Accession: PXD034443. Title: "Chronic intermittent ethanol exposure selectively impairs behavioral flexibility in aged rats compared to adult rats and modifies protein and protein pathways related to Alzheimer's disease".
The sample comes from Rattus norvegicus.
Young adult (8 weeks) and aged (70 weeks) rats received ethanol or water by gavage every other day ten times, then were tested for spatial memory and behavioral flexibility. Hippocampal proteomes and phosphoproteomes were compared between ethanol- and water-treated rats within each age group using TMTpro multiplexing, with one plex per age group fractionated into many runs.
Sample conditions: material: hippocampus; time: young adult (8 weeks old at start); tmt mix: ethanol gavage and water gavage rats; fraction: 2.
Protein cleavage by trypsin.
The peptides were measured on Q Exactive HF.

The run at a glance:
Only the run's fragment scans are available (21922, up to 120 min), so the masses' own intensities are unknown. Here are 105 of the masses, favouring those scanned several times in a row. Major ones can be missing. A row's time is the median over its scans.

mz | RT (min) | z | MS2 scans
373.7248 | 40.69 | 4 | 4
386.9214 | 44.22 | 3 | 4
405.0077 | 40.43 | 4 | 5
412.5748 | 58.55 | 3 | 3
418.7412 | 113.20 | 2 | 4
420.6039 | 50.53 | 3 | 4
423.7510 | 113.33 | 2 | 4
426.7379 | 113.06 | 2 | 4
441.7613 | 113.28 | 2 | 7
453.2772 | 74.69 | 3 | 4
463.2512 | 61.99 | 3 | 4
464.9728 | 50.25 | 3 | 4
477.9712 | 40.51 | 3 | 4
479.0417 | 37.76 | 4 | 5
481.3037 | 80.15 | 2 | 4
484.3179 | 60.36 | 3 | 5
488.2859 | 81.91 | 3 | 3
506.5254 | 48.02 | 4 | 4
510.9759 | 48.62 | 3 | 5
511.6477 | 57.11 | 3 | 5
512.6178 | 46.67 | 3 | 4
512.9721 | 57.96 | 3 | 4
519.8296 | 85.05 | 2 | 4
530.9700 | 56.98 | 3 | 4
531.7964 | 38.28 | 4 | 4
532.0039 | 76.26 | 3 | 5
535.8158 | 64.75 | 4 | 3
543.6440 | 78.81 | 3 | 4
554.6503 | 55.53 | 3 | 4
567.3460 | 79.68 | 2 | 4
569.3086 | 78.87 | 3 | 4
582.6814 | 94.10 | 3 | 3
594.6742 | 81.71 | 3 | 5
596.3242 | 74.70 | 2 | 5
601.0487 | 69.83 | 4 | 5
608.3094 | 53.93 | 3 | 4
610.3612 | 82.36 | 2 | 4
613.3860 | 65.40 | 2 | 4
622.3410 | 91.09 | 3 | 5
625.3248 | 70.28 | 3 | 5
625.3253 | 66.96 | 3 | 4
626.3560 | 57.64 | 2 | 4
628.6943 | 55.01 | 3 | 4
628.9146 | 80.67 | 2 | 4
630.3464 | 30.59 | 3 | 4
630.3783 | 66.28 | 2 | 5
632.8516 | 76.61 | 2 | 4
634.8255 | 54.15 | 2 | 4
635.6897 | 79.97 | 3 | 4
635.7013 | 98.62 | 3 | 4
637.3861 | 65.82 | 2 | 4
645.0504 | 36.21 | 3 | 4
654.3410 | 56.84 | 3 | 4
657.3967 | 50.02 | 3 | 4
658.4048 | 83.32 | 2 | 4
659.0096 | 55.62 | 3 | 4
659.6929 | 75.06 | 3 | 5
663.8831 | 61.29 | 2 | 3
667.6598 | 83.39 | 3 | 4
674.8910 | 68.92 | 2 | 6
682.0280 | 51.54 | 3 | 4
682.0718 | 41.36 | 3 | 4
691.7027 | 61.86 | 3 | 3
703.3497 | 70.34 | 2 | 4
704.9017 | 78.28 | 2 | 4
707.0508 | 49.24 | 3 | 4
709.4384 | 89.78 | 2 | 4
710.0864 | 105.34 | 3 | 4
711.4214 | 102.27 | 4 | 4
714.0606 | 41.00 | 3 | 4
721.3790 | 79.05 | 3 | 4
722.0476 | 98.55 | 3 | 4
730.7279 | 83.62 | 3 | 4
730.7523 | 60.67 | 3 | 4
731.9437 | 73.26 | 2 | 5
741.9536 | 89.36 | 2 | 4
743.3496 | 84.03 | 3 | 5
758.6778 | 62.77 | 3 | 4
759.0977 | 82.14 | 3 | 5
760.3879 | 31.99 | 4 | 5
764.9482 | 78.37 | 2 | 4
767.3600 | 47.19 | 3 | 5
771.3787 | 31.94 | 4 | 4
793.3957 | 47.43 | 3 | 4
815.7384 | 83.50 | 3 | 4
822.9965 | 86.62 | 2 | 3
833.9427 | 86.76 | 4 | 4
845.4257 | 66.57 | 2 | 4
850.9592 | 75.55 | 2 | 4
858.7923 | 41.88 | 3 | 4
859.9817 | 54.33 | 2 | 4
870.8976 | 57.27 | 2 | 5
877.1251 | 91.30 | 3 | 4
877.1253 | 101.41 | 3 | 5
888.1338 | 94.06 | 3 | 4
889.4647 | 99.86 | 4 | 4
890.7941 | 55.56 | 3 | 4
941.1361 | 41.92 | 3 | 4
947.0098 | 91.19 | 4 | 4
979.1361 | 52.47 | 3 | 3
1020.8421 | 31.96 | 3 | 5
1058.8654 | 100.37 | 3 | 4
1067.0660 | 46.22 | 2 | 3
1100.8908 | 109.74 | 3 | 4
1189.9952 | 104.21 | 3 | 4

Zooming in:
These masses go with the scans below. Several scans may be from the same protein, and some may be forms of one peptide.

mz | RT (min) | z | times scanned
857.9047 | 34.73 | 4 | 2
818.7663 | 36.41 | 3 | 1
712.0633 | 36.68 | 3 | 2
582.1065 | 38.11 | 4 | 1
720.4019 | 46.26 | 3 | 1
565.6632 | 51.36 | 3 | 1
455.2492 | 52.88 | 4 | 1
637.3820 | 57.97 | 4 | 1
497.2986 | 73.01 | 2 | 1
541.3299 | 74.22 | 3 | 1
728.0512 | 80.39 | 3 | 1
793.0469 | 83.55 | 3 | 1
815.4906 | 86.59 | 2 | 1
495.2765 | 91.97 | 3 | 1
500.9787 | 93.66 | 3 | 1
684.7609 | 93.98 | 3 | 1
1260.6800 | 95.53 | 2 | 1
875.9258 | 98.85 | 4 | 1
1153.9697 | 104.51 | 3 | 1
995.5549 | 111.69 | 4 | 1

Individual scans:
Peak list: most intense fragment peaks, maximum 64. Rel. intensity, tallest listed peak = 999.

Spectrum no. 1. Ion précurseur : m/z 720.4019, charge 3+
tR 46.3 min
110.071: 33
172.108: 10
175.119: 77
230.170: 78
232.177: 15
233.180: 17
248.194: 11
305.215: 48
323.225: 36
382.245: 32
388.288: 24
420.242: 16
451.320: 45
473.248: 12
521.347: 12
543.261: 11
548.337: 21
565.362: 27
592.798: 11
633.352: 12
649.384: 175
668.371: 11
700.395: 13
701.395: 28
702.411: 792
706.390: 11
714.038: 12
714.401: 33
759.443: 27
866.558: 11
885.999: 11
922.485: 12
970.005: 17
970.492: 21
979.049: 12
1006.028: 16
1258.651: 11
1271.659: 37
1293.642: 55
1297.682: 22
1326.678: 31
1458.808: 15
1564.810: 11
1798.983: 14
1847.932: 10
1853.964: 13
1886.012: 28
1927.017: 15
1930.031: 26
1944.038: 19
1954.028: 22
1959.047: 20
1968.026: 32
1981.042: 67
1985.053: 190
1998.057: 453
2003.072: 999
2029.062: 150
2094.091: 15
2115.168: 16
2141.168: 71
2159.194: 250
Annotation: nothing assigned
Putative peptide: none found

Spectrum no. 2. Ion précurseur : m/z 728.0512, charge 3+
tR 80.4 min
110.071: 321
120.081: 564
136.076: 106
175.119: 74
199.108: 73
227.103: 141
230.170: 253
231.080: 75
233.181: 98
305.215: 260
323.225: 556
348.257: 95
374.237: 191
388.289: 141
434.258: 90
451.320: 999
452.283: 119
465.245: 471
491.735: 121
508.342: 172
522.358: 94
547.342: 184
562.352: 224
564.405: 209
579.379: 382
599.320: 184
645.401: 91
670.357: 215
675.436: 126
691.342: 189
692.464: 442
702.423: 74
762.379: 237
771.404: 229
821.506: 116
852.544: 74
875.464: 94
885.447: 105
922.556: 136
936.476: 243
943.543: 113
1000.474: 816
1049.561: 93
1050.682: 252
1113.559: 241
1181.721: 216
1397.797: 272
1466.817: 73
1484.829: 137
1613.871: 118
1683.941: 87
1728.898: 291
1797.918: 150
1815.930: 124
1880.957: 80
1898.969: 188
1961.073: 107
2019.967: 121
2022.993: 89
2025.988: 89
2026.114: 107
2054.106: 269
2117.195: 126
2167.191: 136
Annotation: 451.320 = y1, 579.379 = y2, 692.464 = y3, 821.506 = y4, 922.556 = y5, 452.283 = b1, 599.320 = b2, 670.357 = b3, 771.404 = b4, 885.447 = b5, 1000.474 = b6, 1113.559 = b7, 562.352 = y2-NH3, 675.436 = y3-NH3, 936.476 = b6-CH4SO, 1049.561 = b7-CH4SO, 120.081 = imm(F), 305.215 = tag ion
Putative peptide: [TMTpro]-FM[Oxidation]ATNDLM[Oxidation]TELQK[TMTpro]
Estimated confidence: high

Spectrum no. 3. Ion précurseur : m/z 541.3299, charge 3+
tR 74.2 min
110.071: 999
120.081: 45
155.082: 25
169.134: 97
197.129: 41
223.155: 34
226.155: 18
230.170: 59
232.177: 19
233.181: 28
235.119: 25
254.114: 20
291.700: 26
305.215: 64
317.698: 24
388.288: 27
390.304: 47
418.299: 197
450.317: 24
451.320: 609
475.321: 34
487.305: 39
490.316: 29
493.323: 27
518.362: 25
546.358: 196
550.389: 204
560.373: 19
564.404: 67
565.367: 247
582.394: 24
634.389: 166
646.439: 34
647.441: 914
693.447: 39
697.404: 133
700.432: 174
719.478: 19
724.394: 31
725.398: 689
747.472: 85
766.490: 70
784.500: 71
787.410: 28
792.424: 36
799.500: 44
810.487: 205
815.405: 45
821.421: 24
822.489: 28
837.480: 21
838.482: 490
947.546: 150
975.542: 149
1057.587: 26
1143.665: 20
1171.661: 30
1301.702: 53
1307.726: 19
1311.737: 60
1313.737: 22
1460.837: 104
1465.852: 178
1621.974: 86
Annotation: 451.320 = y1, 550.389 = y2, 647.441 = y3, 784.500 = y4, 418.299 = b1, 565.367 = b2, 725.398 = b3, 838.482 = b4, 975.542 = b5, 1171.661 = b7, 766.490 = y4-H2O, 390.304 = a1, 697.404 = a3, 810.487 = a4, 947.546 = a5, 1143.665 = a7, 1621.974 = precursor, 169.134 = int. PV-CO, 197.129 = int. PV, 235.119 = int. HP, 110.071 = imm(H), 120.081 = imm(F), 305.215 = tag ion
Putative peptide: [TMTpro]-LFC[Carbamidomethyl]LHPVK[TMTpro]
Estimated confidence: high

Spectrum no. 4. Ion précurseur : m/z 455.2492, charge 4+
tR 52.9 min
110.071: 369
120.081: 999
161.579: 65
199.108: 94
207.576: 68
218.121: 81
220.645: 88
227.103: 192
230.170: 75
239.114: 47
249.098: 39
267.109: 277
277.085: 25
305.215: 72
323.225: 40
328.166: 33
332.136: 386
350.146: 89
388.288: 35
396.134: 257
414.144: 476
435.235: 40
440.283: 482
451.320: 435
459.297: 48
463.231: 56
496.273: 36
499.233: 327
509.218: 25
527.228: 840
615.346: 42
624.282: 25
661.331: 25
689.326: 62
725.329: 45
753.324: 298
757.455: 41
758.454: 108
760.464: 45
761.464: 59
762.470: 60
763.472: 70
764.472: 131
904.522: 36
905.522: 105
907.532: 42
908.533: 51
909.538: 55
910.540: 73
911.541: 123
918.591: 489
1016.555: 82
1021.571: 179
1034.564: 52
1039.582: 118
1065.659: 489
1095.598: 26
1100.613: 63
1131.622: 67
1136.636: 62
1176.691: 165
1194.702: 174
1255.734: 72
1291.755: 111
Annotation: 451.320 = y1, 761.464 = y3, 1100.613 = y6, 110.071 = imm(H), 120.081 = imm(F), 305.215 = tag ion
Putative peptide: [TMTpro]-HEM[Oxidation]LPEFYK[TMTpro]
Estimated confidence: fairly high

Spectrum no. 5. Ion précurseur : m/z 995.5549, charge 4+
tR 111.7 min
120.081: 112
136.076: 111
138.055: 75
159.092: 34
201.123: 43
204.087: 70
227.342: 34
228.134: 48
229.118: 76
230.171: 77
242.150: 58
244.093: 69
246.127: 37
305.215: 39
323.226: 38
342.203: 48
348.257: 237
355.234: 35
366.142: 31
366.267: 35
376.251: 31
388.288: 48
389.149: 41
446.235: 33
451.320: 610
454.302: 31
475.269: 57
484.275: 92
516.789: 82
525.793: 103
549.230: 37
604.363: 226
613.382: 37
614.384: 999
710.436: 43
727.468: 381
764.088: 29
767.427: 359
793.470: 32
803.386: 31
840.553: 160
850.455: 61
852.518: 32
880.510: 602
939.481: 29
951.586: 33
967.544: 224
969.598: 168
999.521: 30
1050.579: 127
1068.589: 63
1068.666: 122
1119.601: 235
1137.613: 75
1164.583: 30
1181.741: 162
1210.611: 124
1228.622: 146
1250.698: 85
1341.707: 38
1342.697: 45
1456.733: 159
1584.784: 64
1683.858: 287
Annotation: 451.320 = y1, 614.384 = y2, 727.468 = y3, 840.553 = y4, 969.598 = y5, 1068.666 = y6, 1181.741 = y7, 376.251 = b1, 604.363 = b3, 767.427 = b4, 880.510 = b5, 967.544 = b6, 1068.589 = b7, 1228.622 = b8, 1341.707 = b9, 1456.733 = b10, 1584.784 = b11, 1683.858 = b12, 710.436 = y3-NH3, 951.586 = y5-H2O, 1050.579 = b7-H2O, 1210.611 = b8-H2O, 348.257 = a1, 852.518 = a5, 201.123 = int. LS, 228.134 = int. QV, 229.118 = int. LD, 242.150 = int. LQ, 244.093 = int. DQ, 342.203 = int. DIL, 355.234 = int. ILQ, 389.149 = int. C[Carbamidomethyl]ID, 454.302 = int. LQLV, 120.081 = imm(F), 136.076 = imm(Y), 305.215 = tag ion
Putative peptide: [TMTpro]-ALDYLSTC[Carbamidomethyl]IDQVQTFGDILQLVIVELIYK[TMTpro]
Estimated confidence: high

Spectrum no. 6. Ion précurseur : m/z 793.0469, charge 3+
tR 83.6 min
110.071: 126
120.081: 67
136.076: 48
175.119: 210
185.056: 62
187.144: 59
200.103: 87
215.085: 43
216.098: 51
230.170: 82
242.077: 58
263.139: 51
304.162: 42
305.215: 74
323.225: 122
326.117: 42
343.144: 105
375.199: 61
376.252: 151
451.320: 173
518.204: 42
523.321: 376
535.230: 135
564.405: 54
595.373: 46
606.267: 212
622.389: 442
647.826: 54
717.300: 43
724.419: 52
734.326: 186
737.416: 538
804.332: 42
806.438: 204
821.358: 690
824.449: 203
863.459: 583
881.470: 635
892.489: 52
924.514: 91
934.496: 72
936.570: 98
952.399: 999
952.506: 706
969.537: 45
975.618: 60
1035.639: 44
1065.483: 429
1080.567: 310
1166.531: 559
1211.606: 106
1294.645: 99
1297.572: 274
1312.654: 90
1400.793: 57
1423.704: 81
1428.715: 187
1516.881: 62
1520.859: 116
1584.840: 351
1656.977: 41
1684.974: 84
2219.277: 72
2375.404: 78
Annotation: 175.119 = y1, 304.162 = y2, 375.199 = y3, 535.230 = y4, 606.267 = y5, 734.326 = y6, 821.358 = y7, 952.399 = y8, 1065.483 = y9, 1166.531 = y10, 1297.572 = y11, 376.252 = b1, 523.321 = b2, 622.389 = b3, 737.416 = b4, 824.449 = b5, 881.470 = b6, 952.506 = b7, 1080.567 = b8, 1211.606 = b9, 1312.654 = b10, 518.204 = y4-NH3, 717.300 = y6-NH3, 804.332 = y7-NH3, 806.438 = b5-H2O, 863.459 = b6-H2O, 934.496 = b7-H2O, 1294.645 = b10-H2O, 924.514 = a7, 200.103 = int. AQ, 216.098 = int. SQ, 120.081 = imm(F), 305.215 = tag ion
Putative peptide: [TMTpro]-AFVDSGAQMTIMSQAC[Carbamidomethyl]AER
Estimated confidence: high

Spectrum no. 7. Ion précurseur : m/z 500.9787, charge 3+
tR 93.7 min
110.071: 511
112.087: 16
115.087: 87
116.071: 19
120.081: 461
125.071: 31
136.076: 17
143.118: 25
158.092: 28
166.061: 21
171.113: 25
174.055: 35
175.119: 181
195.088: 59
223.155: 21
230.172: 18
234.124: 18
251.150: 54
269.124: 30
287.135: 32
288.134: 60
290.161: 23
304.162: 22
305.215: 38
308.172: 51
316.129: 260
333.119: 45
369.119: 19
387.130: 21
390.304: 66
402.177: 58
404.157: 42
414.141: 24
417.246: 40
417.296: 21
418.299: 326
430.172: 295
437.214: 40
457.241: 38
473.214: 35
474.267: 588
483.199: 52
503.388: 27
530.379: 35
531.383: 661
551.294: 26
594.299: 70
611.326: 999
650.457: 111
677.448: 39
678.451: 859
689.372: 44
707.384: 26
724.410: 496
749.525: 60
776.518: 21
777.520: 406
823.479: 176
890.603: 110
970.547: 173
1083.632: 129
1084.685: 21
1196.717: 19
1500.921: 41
Annotation: 175.119 = y1, 304.162 = y2, 417.246 = y3, 474.267 = y4, 611.326 = y5, 724.410 = y6, 823.479 = y7, 970.547 = y8, 1083.632 = y9, 418.299 = b1, 531.383 = b2, 678.451 = b3, 777.520 = b4, 890.603 = b5, 1084.685 = b7, 158.092 = y1-NH3, 287.135 = y2-NH3, 457.241 = y4-NH3, 594.299 = y5-NH3, 707.384 = y6-NH3, 390.304 = a1, 503.388 = a2, 650.457 = a3, 749.525 = a4, 1500.921 = precursor, 143.118 = int. GL-CO, 171.113 = int. GL, 195.088 = int. HG, 223.155 = int. LH-CO, 251.150 = int. LH, 308.172 = int. LHG, 437.214 = int. HGLE, 110.071 = imm(H), 112.087 = imm(R-NH3), 120.081 = imm(F), 305.215 = tag ion
Putative peptide: [TMTpro]-LLFVLHGLER
Estimated confidence: high

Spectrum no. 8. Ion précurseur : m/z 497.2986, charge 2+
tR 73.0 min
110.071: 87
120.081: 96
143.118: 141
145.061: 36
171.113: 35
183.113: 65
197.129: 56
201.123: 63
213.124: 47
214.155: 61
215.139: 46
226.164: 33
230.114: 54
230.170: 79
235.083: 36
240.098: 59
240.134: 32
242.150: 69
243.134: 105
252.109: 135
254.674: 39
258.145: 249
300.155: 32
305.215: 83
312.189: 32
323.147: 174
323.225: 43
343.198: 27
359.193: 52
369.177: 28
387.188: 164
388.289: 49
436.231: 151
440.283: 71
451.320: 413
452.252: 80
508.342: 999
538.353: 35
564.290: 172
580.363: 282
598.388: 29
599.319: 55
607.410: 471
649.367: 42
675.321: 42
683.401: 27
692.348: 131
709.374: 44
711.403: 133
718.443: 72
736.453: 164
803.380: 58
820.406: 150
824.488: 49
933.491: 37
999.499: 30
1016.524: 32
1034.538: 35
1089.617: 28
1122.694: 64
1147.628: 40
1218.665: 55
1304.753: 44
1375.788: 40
Annotation: nothing assigned
Putative peptide: no confident match

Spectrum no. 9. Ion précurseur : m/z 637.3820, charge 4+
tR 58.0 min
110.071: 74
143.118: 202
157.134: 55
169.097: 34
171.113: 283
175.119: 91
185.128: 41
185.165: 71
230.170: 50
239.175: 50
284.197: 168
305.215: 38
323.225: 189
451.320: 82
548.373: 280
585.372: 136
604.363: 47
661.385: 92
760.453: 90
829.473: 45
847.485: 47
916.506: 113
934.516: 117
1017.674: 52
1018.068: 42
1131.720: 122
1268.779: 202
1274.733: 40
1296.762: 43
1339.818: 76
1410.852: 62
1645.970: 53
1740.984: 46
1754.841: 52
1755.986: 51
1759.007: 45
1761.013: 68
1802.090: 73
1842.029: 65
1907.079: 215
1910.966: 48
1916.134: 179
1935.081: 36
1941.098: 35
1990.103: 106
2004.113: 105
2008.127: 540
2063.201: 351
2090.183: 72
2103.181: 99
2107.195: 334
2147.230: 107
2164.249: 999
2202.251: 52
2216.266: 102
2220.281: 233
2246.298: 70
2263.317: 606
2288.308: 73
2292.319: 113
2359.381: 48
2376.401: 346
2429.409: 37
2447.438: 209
Annotation: 175.119 = y1, 585.372 = y5, 1017.674 = y6, 1131.720 = y7, 1268.779 = y8, 1339.818 = y9, 1410.852 = y10, 1759.007 = y13, 1740.984 = y13-H2O, 1842.029 = y14-H2O, 1941.098 = y15-H2O, 110.071 = imm(H), 305.215 = tag ion
Putative peptide: [TMTpro]-VALVTFNSAAHNK[TMTpro]PSLIR
Estimated confidence: fairly high

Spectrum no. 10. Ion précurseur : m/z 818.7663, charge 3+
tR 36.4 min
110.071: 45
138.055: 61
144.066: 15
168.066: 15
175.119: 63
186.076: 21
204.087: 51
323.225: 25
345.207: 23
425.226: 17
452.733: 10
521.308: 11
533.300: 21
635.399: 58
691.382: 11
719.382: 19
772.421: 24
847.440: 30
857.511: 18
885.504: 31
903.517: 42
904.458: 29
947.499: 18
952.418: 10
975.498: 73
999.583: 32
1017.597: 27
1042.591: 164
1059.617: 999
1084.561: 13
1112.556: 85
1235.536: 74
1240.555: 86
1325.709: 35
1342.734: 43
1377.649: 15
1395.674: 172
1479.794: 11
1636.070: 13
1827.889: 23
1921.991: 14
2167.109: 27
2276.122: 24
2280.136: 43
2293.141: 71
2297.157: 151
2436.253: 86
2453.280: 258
Annotation: 175.119 = y1, 635.399 = y5, 1059.617 = y9, 1342.734 = y12, 1479.794 = y13, 1921.991 = y17, 533.300 = b2, 719.382 = b3, 847.440 = b4, 904.458 = b5, 975.498 = b6, 1112.556 = b7, 1395.674 = b10, 1042.591 = y9-NH3, 1325.709 = y12-NH3, 691.382 = a3, 947.499 = a6, 1084.561 = a7, 425.226 = int. PGNR, 110.071 = imm(H)
Putative peptide: [TMTpro]-NNWQGAHPADPGNRPHLIR
Estimated confidence: high

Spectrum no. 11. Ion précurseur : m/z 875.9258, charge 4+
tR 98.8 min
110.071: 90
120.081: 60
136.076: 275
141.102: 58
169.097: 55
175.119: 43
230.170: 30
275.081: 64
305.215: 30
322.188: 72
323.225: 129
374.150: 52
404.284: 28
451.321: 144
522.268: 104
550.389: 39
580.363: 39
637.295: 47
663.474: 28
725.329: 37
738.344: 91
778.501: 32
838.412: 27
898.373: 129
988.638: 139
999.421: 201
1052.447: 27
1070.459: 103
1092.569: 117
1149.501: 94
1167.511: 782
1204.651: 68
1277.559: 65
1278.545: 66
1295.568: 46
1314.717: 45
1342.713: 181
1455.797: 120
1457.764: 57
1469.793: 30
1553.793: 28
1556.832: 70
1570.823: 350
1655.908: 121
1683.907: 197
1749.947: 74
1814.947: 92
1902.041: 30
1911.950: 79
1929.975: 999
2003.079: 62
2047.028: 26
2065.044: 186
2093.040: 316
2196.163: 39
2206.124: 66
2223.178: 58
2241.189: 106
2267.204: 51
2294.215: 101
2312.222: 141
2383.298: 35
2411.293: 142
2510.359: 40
Annotation: 175.119 = y1, 322.188 = y2, 522.268 = y4, 637.295 = y5, 738.344 = y6, 898.373 = y7, 999.421 = y8, 1070.459 = y9, 1167.511 = y10, 1295.568 = y11, 1092.569 = b7, 1342.713 = b9, 1455.797 = b10, 1570.823 = b11, 1683.907 = b12, 1814.947 = b13, 1929.975 = b14, 2093.040 = b15, 2206.124 = b16, 1052.447 = y9-H2O, 1149.501 = y10-H2O, 1277.559 = y11-H2O, 1278.545 = y11-NH3, 1553.793 = b11-NH3, 1911.950 = b14-H2O, 1314.717 = a9, 1655.908 = a12, 2065.044 = a15, 141.102 = int. PA-CO, 169.097 = int. PA, 110.071 = imm(H), 120.081 = imm(F), 136.076 = imm(Y), 305.215 = tag ion
Putative peptide: [TMTpro]-NC[Carbamidomethyl]VVLSDIHIDIMDYIQPATC[Carbamidomethyl]TDAEFR
Estimated confidence: high

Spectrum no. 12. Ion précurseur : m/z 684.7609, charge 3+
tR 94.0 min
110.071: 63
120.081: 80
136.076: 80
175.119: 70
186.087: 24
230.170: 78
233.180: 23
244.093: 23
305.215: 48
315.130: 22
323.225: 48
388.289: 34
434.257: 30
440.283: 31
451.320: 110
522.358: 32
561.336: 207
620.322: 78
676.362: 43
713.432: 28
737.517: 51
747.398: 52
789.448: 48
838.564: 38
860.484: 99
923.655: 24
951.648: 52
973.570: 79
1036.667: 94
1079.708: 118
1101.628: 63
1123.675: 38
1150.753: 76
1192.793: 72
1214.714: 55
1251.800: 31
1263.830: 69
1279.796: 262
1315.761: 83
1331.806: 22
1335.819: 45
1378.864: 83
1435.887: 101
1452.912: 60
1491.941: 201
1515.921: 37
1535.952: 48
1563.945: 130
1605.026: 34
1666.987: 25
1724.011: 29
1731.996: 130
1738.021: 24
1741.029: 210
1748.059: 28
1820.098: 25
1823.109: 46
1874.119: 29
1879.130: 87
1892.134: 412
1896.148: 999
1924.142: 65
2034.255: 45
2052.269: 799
Annotation: 175.119 = y1, 561.336 = y5, 676.362 = y6, 789.448 = y7, 860.484 = y8, 973.570 = y9, 1101.628 = y10, 1214.714 = y11, 1315.761 = y12, 737.517 = b1, 838.564 = b2, 951.648 = b3, 1079.708 = b4, 1192.793 = b5, 1263.830 = b6, 1491.941 = b8, 1605.026 = b9, 923.655 = a3, 2052.269 = precursor, 305.215 = tag ion
Putative peptide: [TMTpro]-K[TMTpro]TLQLALDLVSSR
Estimated confidence: high

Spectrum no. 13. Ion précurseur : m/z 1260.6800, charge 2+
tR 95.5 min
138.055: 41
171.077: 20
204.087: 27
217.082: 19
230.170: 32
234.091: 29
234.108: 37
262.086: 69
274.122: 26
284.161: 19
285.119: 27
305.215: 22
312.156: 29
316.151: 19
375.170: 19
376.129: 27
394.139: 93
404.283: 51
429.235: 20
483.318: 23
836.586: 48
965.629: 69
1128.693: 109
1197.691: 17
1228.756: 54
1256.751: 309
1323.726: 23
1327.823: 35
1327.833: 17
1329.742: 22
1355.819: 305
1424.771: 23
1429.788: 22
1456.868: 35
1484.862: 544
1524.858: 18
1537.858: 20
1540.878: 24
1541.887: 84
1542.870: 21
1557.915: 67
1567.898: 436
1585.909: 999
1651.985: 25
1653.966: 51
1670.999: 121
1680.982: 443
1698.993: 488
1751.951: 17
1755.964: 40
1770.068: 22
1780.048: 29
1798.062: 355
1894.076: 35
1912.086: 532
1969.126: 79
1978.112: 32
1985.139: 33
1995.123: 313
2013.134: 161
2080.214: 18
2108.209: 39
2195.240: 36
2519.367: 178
Annotation: 234.108 = y2, 394.139 = y3, 404.283 = b1, 836.586 = b2, 965.629 = b3, 1128.693 = b4, 1256.751 = b5, 1355.819 = b6, 1484.862 = b7, 1585.909 = b8, 1698.993 = b9, 1798.062 = b10, 217.082 = y2-NH3, 376.129 = y3-H2O, 1567.898 = b8-H2O, 1680.982 = b9-H2O, 1780.048 = b10-H2O, 1228.756 = a5, 1327.823 = a6, 1456.868 = a7, 1557.915 = a8, 1670.999 = a9, 1770.068 = a10, 234.091 = int. C[Carbamidomethyl]T-CO, 262.086 = int. C[Carbamidomethyl]T, 274.122 = int. LC[Carbamidomethyl], 316.151 = int. VDT, 375.170 = int. TLC[Carbamidomethyl], 429.235 = int. TIVD, 305.215 = tag ion
Putative peptide: [TMTpro]-VK[TMTpro]EYQVETIVDTLC[Carbamidomethyl]TN
Estimated confidence: high

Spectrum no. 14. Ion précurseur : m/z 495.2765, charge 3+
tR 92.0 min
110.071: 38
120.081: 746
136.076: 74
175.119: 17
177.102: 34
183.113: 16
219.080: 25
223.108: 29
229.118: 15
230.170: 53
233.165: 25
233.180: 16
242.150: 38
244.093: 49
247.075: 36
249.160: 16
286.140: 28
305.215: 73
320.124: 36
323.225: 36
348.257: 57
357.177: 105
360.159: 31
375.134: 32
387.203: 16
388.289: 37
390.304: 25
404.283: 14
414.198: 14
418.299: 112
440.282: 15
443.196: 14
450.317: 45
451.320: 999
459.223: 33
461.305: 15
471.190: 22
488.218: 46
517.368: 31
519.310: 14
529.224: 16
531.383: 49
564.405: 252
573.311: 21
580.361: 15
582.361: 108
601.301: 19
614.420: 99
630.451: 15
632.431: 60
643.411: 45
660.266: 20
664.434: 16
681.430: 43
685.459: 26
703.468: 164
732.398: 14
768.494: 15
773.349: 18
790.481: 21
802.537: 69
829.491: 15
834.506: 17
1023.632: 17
Annotation: 451.320 = y1, 564.405 = y2, 768.494 = y4, 242.150 = b2, 357.177 = b3, 488.218 = b4, 601.301 = b5, 773.349 = b7, 471.190 = b4-NH3, 573.311 = a5, 219.080 = int. DM-CO, 229.118 = int. LD, 244.093 = int. QD, 247.075 = int. DM, 286.140 = int. LDG, 320.124 = int. DGF, 360.159 = int. DML, 375.134 = int. QDM, 120.081 = imm(F), 305.215 = tag ion
Putative peptide: LQDMLDGFIK[TMTpro]
Estimated confidence: high

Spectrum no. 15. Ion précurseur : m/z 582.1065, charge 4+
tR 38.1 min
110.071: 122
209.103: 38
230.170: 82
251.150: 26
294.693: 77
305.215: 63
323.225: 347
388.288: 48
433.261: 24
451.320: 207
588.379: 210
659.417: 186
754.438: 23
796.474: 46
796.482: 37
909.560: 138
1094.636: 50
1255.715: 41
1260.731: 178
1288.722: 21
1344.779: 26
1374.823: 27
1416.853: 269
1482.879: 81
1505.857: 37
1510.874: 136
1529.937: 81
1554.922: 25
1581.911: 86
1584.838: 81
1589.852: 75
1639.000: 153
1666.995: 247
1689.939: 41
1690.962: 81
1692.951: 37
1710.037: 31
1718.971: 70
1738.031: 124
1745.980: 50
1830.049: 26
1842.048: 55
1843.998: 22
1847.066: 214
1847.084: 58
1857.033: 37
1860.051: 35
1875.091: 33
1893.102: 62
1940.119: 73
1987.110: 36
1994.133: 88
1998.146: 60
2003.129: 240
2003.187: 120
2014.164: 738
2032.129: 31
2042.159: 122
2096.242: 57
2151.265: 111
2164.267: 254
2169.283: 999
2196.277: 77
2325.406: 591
Annotation: nothing assigned
Putative peptide: not identified

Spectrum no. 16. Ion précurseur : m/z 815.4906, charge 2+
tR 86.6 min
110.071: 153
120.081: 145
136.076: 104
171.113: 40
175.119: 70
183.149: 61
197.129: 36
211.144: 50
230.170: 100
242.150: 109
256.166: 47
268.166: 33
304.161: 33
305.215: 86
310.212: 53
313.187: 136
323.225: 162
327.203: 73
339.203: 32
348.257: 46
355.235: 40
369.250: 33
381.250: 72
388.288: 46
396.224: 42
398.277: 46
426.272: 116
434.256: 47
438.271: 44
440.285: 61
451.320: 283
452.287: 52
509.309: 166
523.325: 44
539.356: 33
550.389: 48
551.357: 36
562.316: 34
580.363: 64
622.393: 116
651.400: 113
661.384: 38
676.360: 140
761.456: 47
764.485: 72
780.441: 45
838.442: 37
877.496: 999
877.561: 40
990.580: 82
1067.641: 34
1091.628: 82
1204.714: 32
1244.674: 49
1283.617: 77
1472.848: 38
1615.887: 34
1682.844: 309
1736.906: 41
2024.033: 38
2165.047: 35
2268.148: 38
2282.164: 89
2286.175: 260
Annotation: 451.320 = y1, 580.363 = y2, 651.400 = y3, 780.441 = y4, 877.496 = y5, 990.580 = y6, 1091.628 = y7, 1204.714 = y8, 171.113 = b2, 242.150 = b3, 313.187 = b4, 426.272 = b5, 539.356 = b6, 622.393 = b7-H2O, 398.277 = a5, 256.166 = int. AAL, 355.235 = int. VAAL, 369.250 = int. AALL, 305.215 = tag ion
Putative peptide: AVAALLTIPEAEK[TMTpro]
Estimated confidence: high

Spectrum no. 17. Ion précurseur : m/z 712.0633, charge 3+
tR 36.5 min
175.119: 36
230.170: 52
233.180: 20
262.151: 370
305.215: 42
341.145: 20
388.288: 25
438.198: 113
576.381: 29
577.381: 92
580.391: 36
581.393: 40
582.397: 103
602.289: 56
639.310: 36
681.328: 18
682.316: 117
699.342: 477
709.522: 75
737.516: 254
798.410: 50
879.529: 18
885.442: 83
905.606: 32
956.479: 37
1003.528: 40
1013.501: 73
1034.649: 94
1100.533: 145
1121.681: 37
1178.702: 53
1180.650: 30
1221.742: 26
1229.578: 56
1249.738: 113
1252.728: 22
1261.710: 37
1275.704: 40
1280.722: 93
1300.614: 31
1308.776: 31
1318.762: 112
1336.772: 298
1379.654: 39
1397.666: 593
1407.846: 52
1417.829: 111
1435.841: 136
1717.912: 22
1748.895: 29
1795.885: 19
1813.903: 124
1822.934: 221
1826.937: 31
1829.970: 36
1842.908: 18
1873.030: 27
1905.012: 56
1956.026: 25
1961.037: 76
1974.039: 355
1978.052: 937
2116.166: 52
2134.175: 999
Annotation: 175.119 = y1, 262.151 = y2, 602.289 = y5, 699.342 = y6, 798.410 = y7, 885.442 = y8, 956.479 = y9, 1013.501 = y10, 1100.533 = y11, 1229.578 = y12, 1300.614 = y13, 1397.666 = y14, 737.516 = b1, 905.606 = b3, 1034.649 = b4, 1121.681 = b5, 1178.702 = b6, 1249.738 = b7, 1336.772 = b8, 1435.841 = b9, 1873.030 = b13, 681.328 = y6-H2O, 682.316 = y6-NH3, 1379.654 = y14-H2O, 1318.762 = b8-H2O, 1417.829 = b9-H2O, 709.522 = a1, 1221.742 = a7, 1308.776 = a8, 1407.846 = a9, 2134.175 = precursor, 341.145 = int. PQD, 438.198 = int. PPQD, 305.215 = tag ion
Putative peptide: [TMTpro]-K[TMTpro]PAESGASVPPQDSR
Estimated confidence: high

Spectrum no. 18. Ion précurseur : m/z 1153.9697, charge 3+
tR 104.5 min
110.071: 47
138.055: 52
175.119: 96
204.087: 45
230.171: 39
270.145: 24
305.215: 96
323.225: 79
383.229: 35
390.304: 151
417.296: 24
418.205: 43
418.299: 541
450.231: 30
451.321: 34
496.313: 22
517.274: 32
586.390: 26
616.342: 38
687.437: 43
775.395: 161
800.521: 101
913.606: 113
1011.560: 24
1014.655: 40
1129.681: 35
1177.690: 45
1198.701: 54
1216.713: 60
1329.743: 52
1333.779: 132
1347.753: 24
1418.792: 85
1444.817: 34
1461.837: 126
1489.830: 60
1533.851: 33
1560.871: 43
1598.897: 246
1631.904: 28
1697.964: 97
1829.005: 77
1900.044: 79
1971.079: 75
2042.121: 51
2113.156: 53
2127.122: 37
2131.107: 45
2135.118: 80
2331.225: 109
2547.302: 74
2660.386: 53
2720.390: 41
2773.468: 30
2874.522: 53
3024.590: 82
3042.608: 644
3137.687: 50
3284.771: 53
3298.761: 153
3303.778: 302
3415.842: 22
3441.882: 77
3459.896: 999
Annotation: nothing assigned
Putative peptide: unassigned

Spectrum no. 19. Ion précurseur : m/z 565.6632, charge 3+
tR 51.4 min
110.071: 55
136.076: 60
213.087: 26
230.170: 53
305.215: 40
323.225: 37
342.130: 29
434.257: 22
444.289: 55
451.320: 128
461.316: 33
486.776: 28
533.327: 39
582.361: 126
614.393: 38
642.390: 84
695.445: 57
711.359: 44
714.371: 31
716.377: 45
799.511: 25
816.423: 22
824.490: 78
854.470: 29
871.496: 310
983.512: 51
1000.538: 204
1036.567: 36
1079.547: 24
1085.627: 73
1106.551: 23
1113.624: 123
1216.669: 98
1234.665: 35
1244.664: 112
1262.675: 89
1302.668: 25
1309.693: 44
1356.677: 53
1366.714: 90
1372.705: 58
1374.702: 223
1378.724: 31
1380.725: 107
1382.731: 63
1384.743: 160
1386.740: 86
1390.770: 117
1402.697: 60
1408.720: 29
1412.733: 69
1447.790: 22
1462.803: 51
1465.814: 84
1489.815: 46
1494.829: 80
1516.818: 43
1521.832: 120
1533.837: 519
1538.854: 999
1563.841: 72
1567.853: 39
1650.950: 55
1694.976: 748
Annotation: 451.320 = y1, 582.361 = y2, 695.445 = y3, 824.490 = y4, 1036.567 = y6, 1234.665 = y8, 461.316 = b1, 871.496 = b5, 1000.538 = b6, 1113.624 = b7, 1244.664 = b8, 642.390 = b3-NH3, 854.470 = b5-NH3, 983.512 = b6-NH3, 1085.627 = a7, 1216.669 = a8, 1694.976 = precursor, 342.130 = int. PDE, 305.215 = tag ion
Putative peptide: [TMTpro]-RPTPDELMK[TMTpro]
Estimated confidence: high

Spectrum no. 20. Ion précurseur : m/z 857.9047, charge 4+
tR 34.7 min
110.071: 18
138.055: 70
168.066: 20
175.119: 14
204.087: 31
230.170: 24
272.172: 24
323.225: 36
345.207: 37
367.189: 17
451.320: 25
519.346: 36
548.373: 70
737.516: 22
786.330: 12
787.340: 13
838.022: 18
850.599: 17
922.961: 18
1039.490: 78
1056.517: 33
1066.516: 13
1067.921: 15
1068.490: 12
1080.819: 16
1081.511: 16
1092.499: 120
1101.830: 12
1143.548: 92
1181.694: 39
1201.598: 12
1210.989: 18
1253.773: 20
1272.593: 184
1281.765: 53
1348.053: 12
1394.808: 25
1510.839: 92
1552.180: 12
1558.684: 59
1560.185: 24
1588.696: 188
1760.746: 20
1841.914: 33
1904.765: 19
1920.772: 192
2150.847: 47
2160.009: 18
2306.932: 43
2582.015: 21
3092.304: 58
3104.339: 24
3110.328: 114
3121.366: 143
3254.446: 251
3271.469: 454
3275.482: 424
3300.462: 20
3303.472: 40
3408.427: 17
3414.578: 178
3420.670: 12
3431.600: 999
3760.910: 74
Annotation: 175.119 = y1, 272.172 = y2, 737.516 = b1, 850.599 = b2, 1181.694 = b5, 1394.808 = b7, 1841.914 = b11
Putative peptide: [TMTpro]-K[TMTpro]LC[Carbamidomethyl]NGVNDC[Carbamidomethyl]GDNSDESPQQNC[Carbamidomethyl]RPR
Estimated confidence: fairly high

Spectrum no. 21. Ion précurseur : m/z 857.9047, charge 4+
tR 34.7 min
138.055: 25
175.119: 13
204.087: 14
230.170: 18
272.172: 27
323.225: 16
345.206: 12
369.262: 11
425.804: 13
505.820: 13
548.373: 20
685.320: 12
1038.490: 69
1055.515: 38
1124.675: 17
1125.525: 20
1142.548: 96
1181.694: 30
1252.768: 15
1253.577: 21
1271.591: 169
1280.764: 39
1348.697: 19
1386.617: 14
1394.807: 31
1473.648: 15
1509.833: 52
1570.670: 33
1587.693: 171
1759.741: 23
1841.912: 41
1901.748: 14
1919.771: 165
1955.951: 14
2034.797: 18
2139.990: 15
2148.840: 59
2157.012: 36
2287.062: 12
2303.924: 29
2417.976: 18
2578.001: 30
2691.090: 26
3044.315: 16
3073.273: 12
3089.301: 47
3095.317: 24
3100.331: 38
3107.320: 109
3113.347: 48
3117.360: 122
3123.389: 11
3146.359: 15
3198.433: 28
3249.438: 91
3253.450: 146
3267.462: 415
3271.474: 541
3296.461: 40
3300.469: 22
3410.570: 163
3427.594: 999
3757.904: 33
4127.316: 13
The same precursor as scan 20 and at about the same time. Shared peaks include that scan's b5, b7, b11, y1 and y2.
Annotation: 175.119 = y1, 272.172 = y2, 1055.515 = y8, 1142.548 = y9, 1271.591 = y10, 1386.617 = y11, 1473.648 = y12, 1587.693 = y13, 1759.741 = y15, 1919.771 = y16, 2034.797 = y17, 2148.840 = y18, 369.262 = b1(2+), 425.804 = b2(2+), 505.820 = b3(2+), 1124.675 = b4, 1181.694 = b5, 1280.764 = b6, 1394.807 = b7, 1509.833 = b8, 1841.912 = b11, 1955.951 = b12, 2287.062 = b15, 685.320 = y5-NH3, 1038.490 = y8-NH3, 1125.525 = y9-NH3, 1253.577 = y10-H2O, 1570.670 = y13-NH3, 1901.748 = y16-H2O, 2139.990 = b14-H2O, 1252.768 = a6
Putative peptide: [TMTpro]-K[TMTpro]LC[Carbamidomethyl]NGVNDC[Carbamidomethyl]GDNSDESPQQNC[Carbamidomethyl]RPR
Estimated confidence: high

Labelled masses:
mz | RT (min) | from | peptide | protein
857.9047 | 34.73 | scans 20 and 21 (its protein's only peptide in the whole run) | [TMTpro]-K[TMTpro]LC[Carbamidomethyl]NGVNDC[Carbamidomethyl]GDNSDESPQQNC[Carbamidomethyl]RPR | Lrp4 (rests on one peptide)
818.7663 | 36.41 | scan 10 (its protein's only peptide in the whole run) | [TMTpro]-NNWQGAHPADPGNRPHLIR | Mbp (rests on one peptide)
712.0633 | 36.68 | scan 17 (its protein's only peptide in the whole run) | [TMTpro]-K[TMTpro]PAESGASVPPQDSR | Epn2 (rests on one peptide)
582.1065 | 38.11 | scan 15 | unassigned | -
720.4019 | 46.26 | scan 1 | unassigned | -
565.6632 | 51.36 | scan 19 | [TMTpro]-RPTPDELMK[TMTpro] | Tbck
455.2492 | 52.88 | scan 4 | [TMTpro]-HEM[Oxidation]LPEFYK[TMTpro] | Cand1
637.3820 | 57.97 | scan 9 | [TMTpro]-VALVTFNSAAHNK[TMTpro]PSLIR | Cand1
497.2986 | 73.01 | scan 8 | unassigned | -
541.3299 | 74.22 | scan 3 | [TMTpro]-LFC[Carbamidomethyl]LHPVK[TMTpro] | Usp47
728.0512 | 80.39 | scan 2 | [TMTpro]-FM[Oxidation]ATNDLM[Oxidation]TELQK[TMTpro] | Cand1
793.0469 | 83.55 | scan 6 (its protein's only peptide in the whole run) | [TMTpro]-AFVDSGAQMTIMSQAC[Carbamidomethyl]AER | Ddi1 (rests on one peptide)
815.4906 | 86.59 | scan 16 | AVAALLTIPEAEK[TMTpro] | Cand1
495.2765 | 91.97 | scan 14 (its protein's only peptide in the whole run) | LQDMLDGFIK[TMTpro] | Eif5 (rests on one peptide)
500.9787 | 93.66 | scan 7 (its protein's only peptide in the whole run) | [TMTpro]-LLFVLHGLER | Nlrx1 (rests on one peptide)
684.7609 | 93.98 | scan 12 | [TMTpro]-K[TMTpro]TLQLALDLVSSR | Copb1
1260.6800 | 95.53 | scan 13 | [TMTpro]-VK[TMTpro]EYQVETIVDTLC[Carbamidomethyl]TN | Cand1
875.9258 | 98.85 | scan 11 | [TMTpro]-NC[Carbamidomethyl]VVLSDIHIDIMDYIQPATC[Carbamidomethyl]TDAEFR | Copb1
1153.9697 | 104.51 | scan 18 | unassigned | -
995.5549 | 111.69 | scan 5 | [TMTpro]-ALDYLSTC[Carbamidomethyl]IDQVQTFGDILQLVIVELIYK[TMTpro] | Copb1

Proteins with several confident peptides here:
- Scans 2, 4, 9, 13 and 16: 5 peptides of Cullin-associated NEDD8-dissociated protein 1 (Cand1, P97536). These scans cover residues 24-36, 79-94, 365-373, 1025-1042 and 1179-1191 of its 1230 residues.
- Scans 5, 11 and 12: 3 peptides of Coatomer subunit beta (Copb1, P23514). These scans cover residues 205-233, 339-351 and 815-841 of its 953 residues.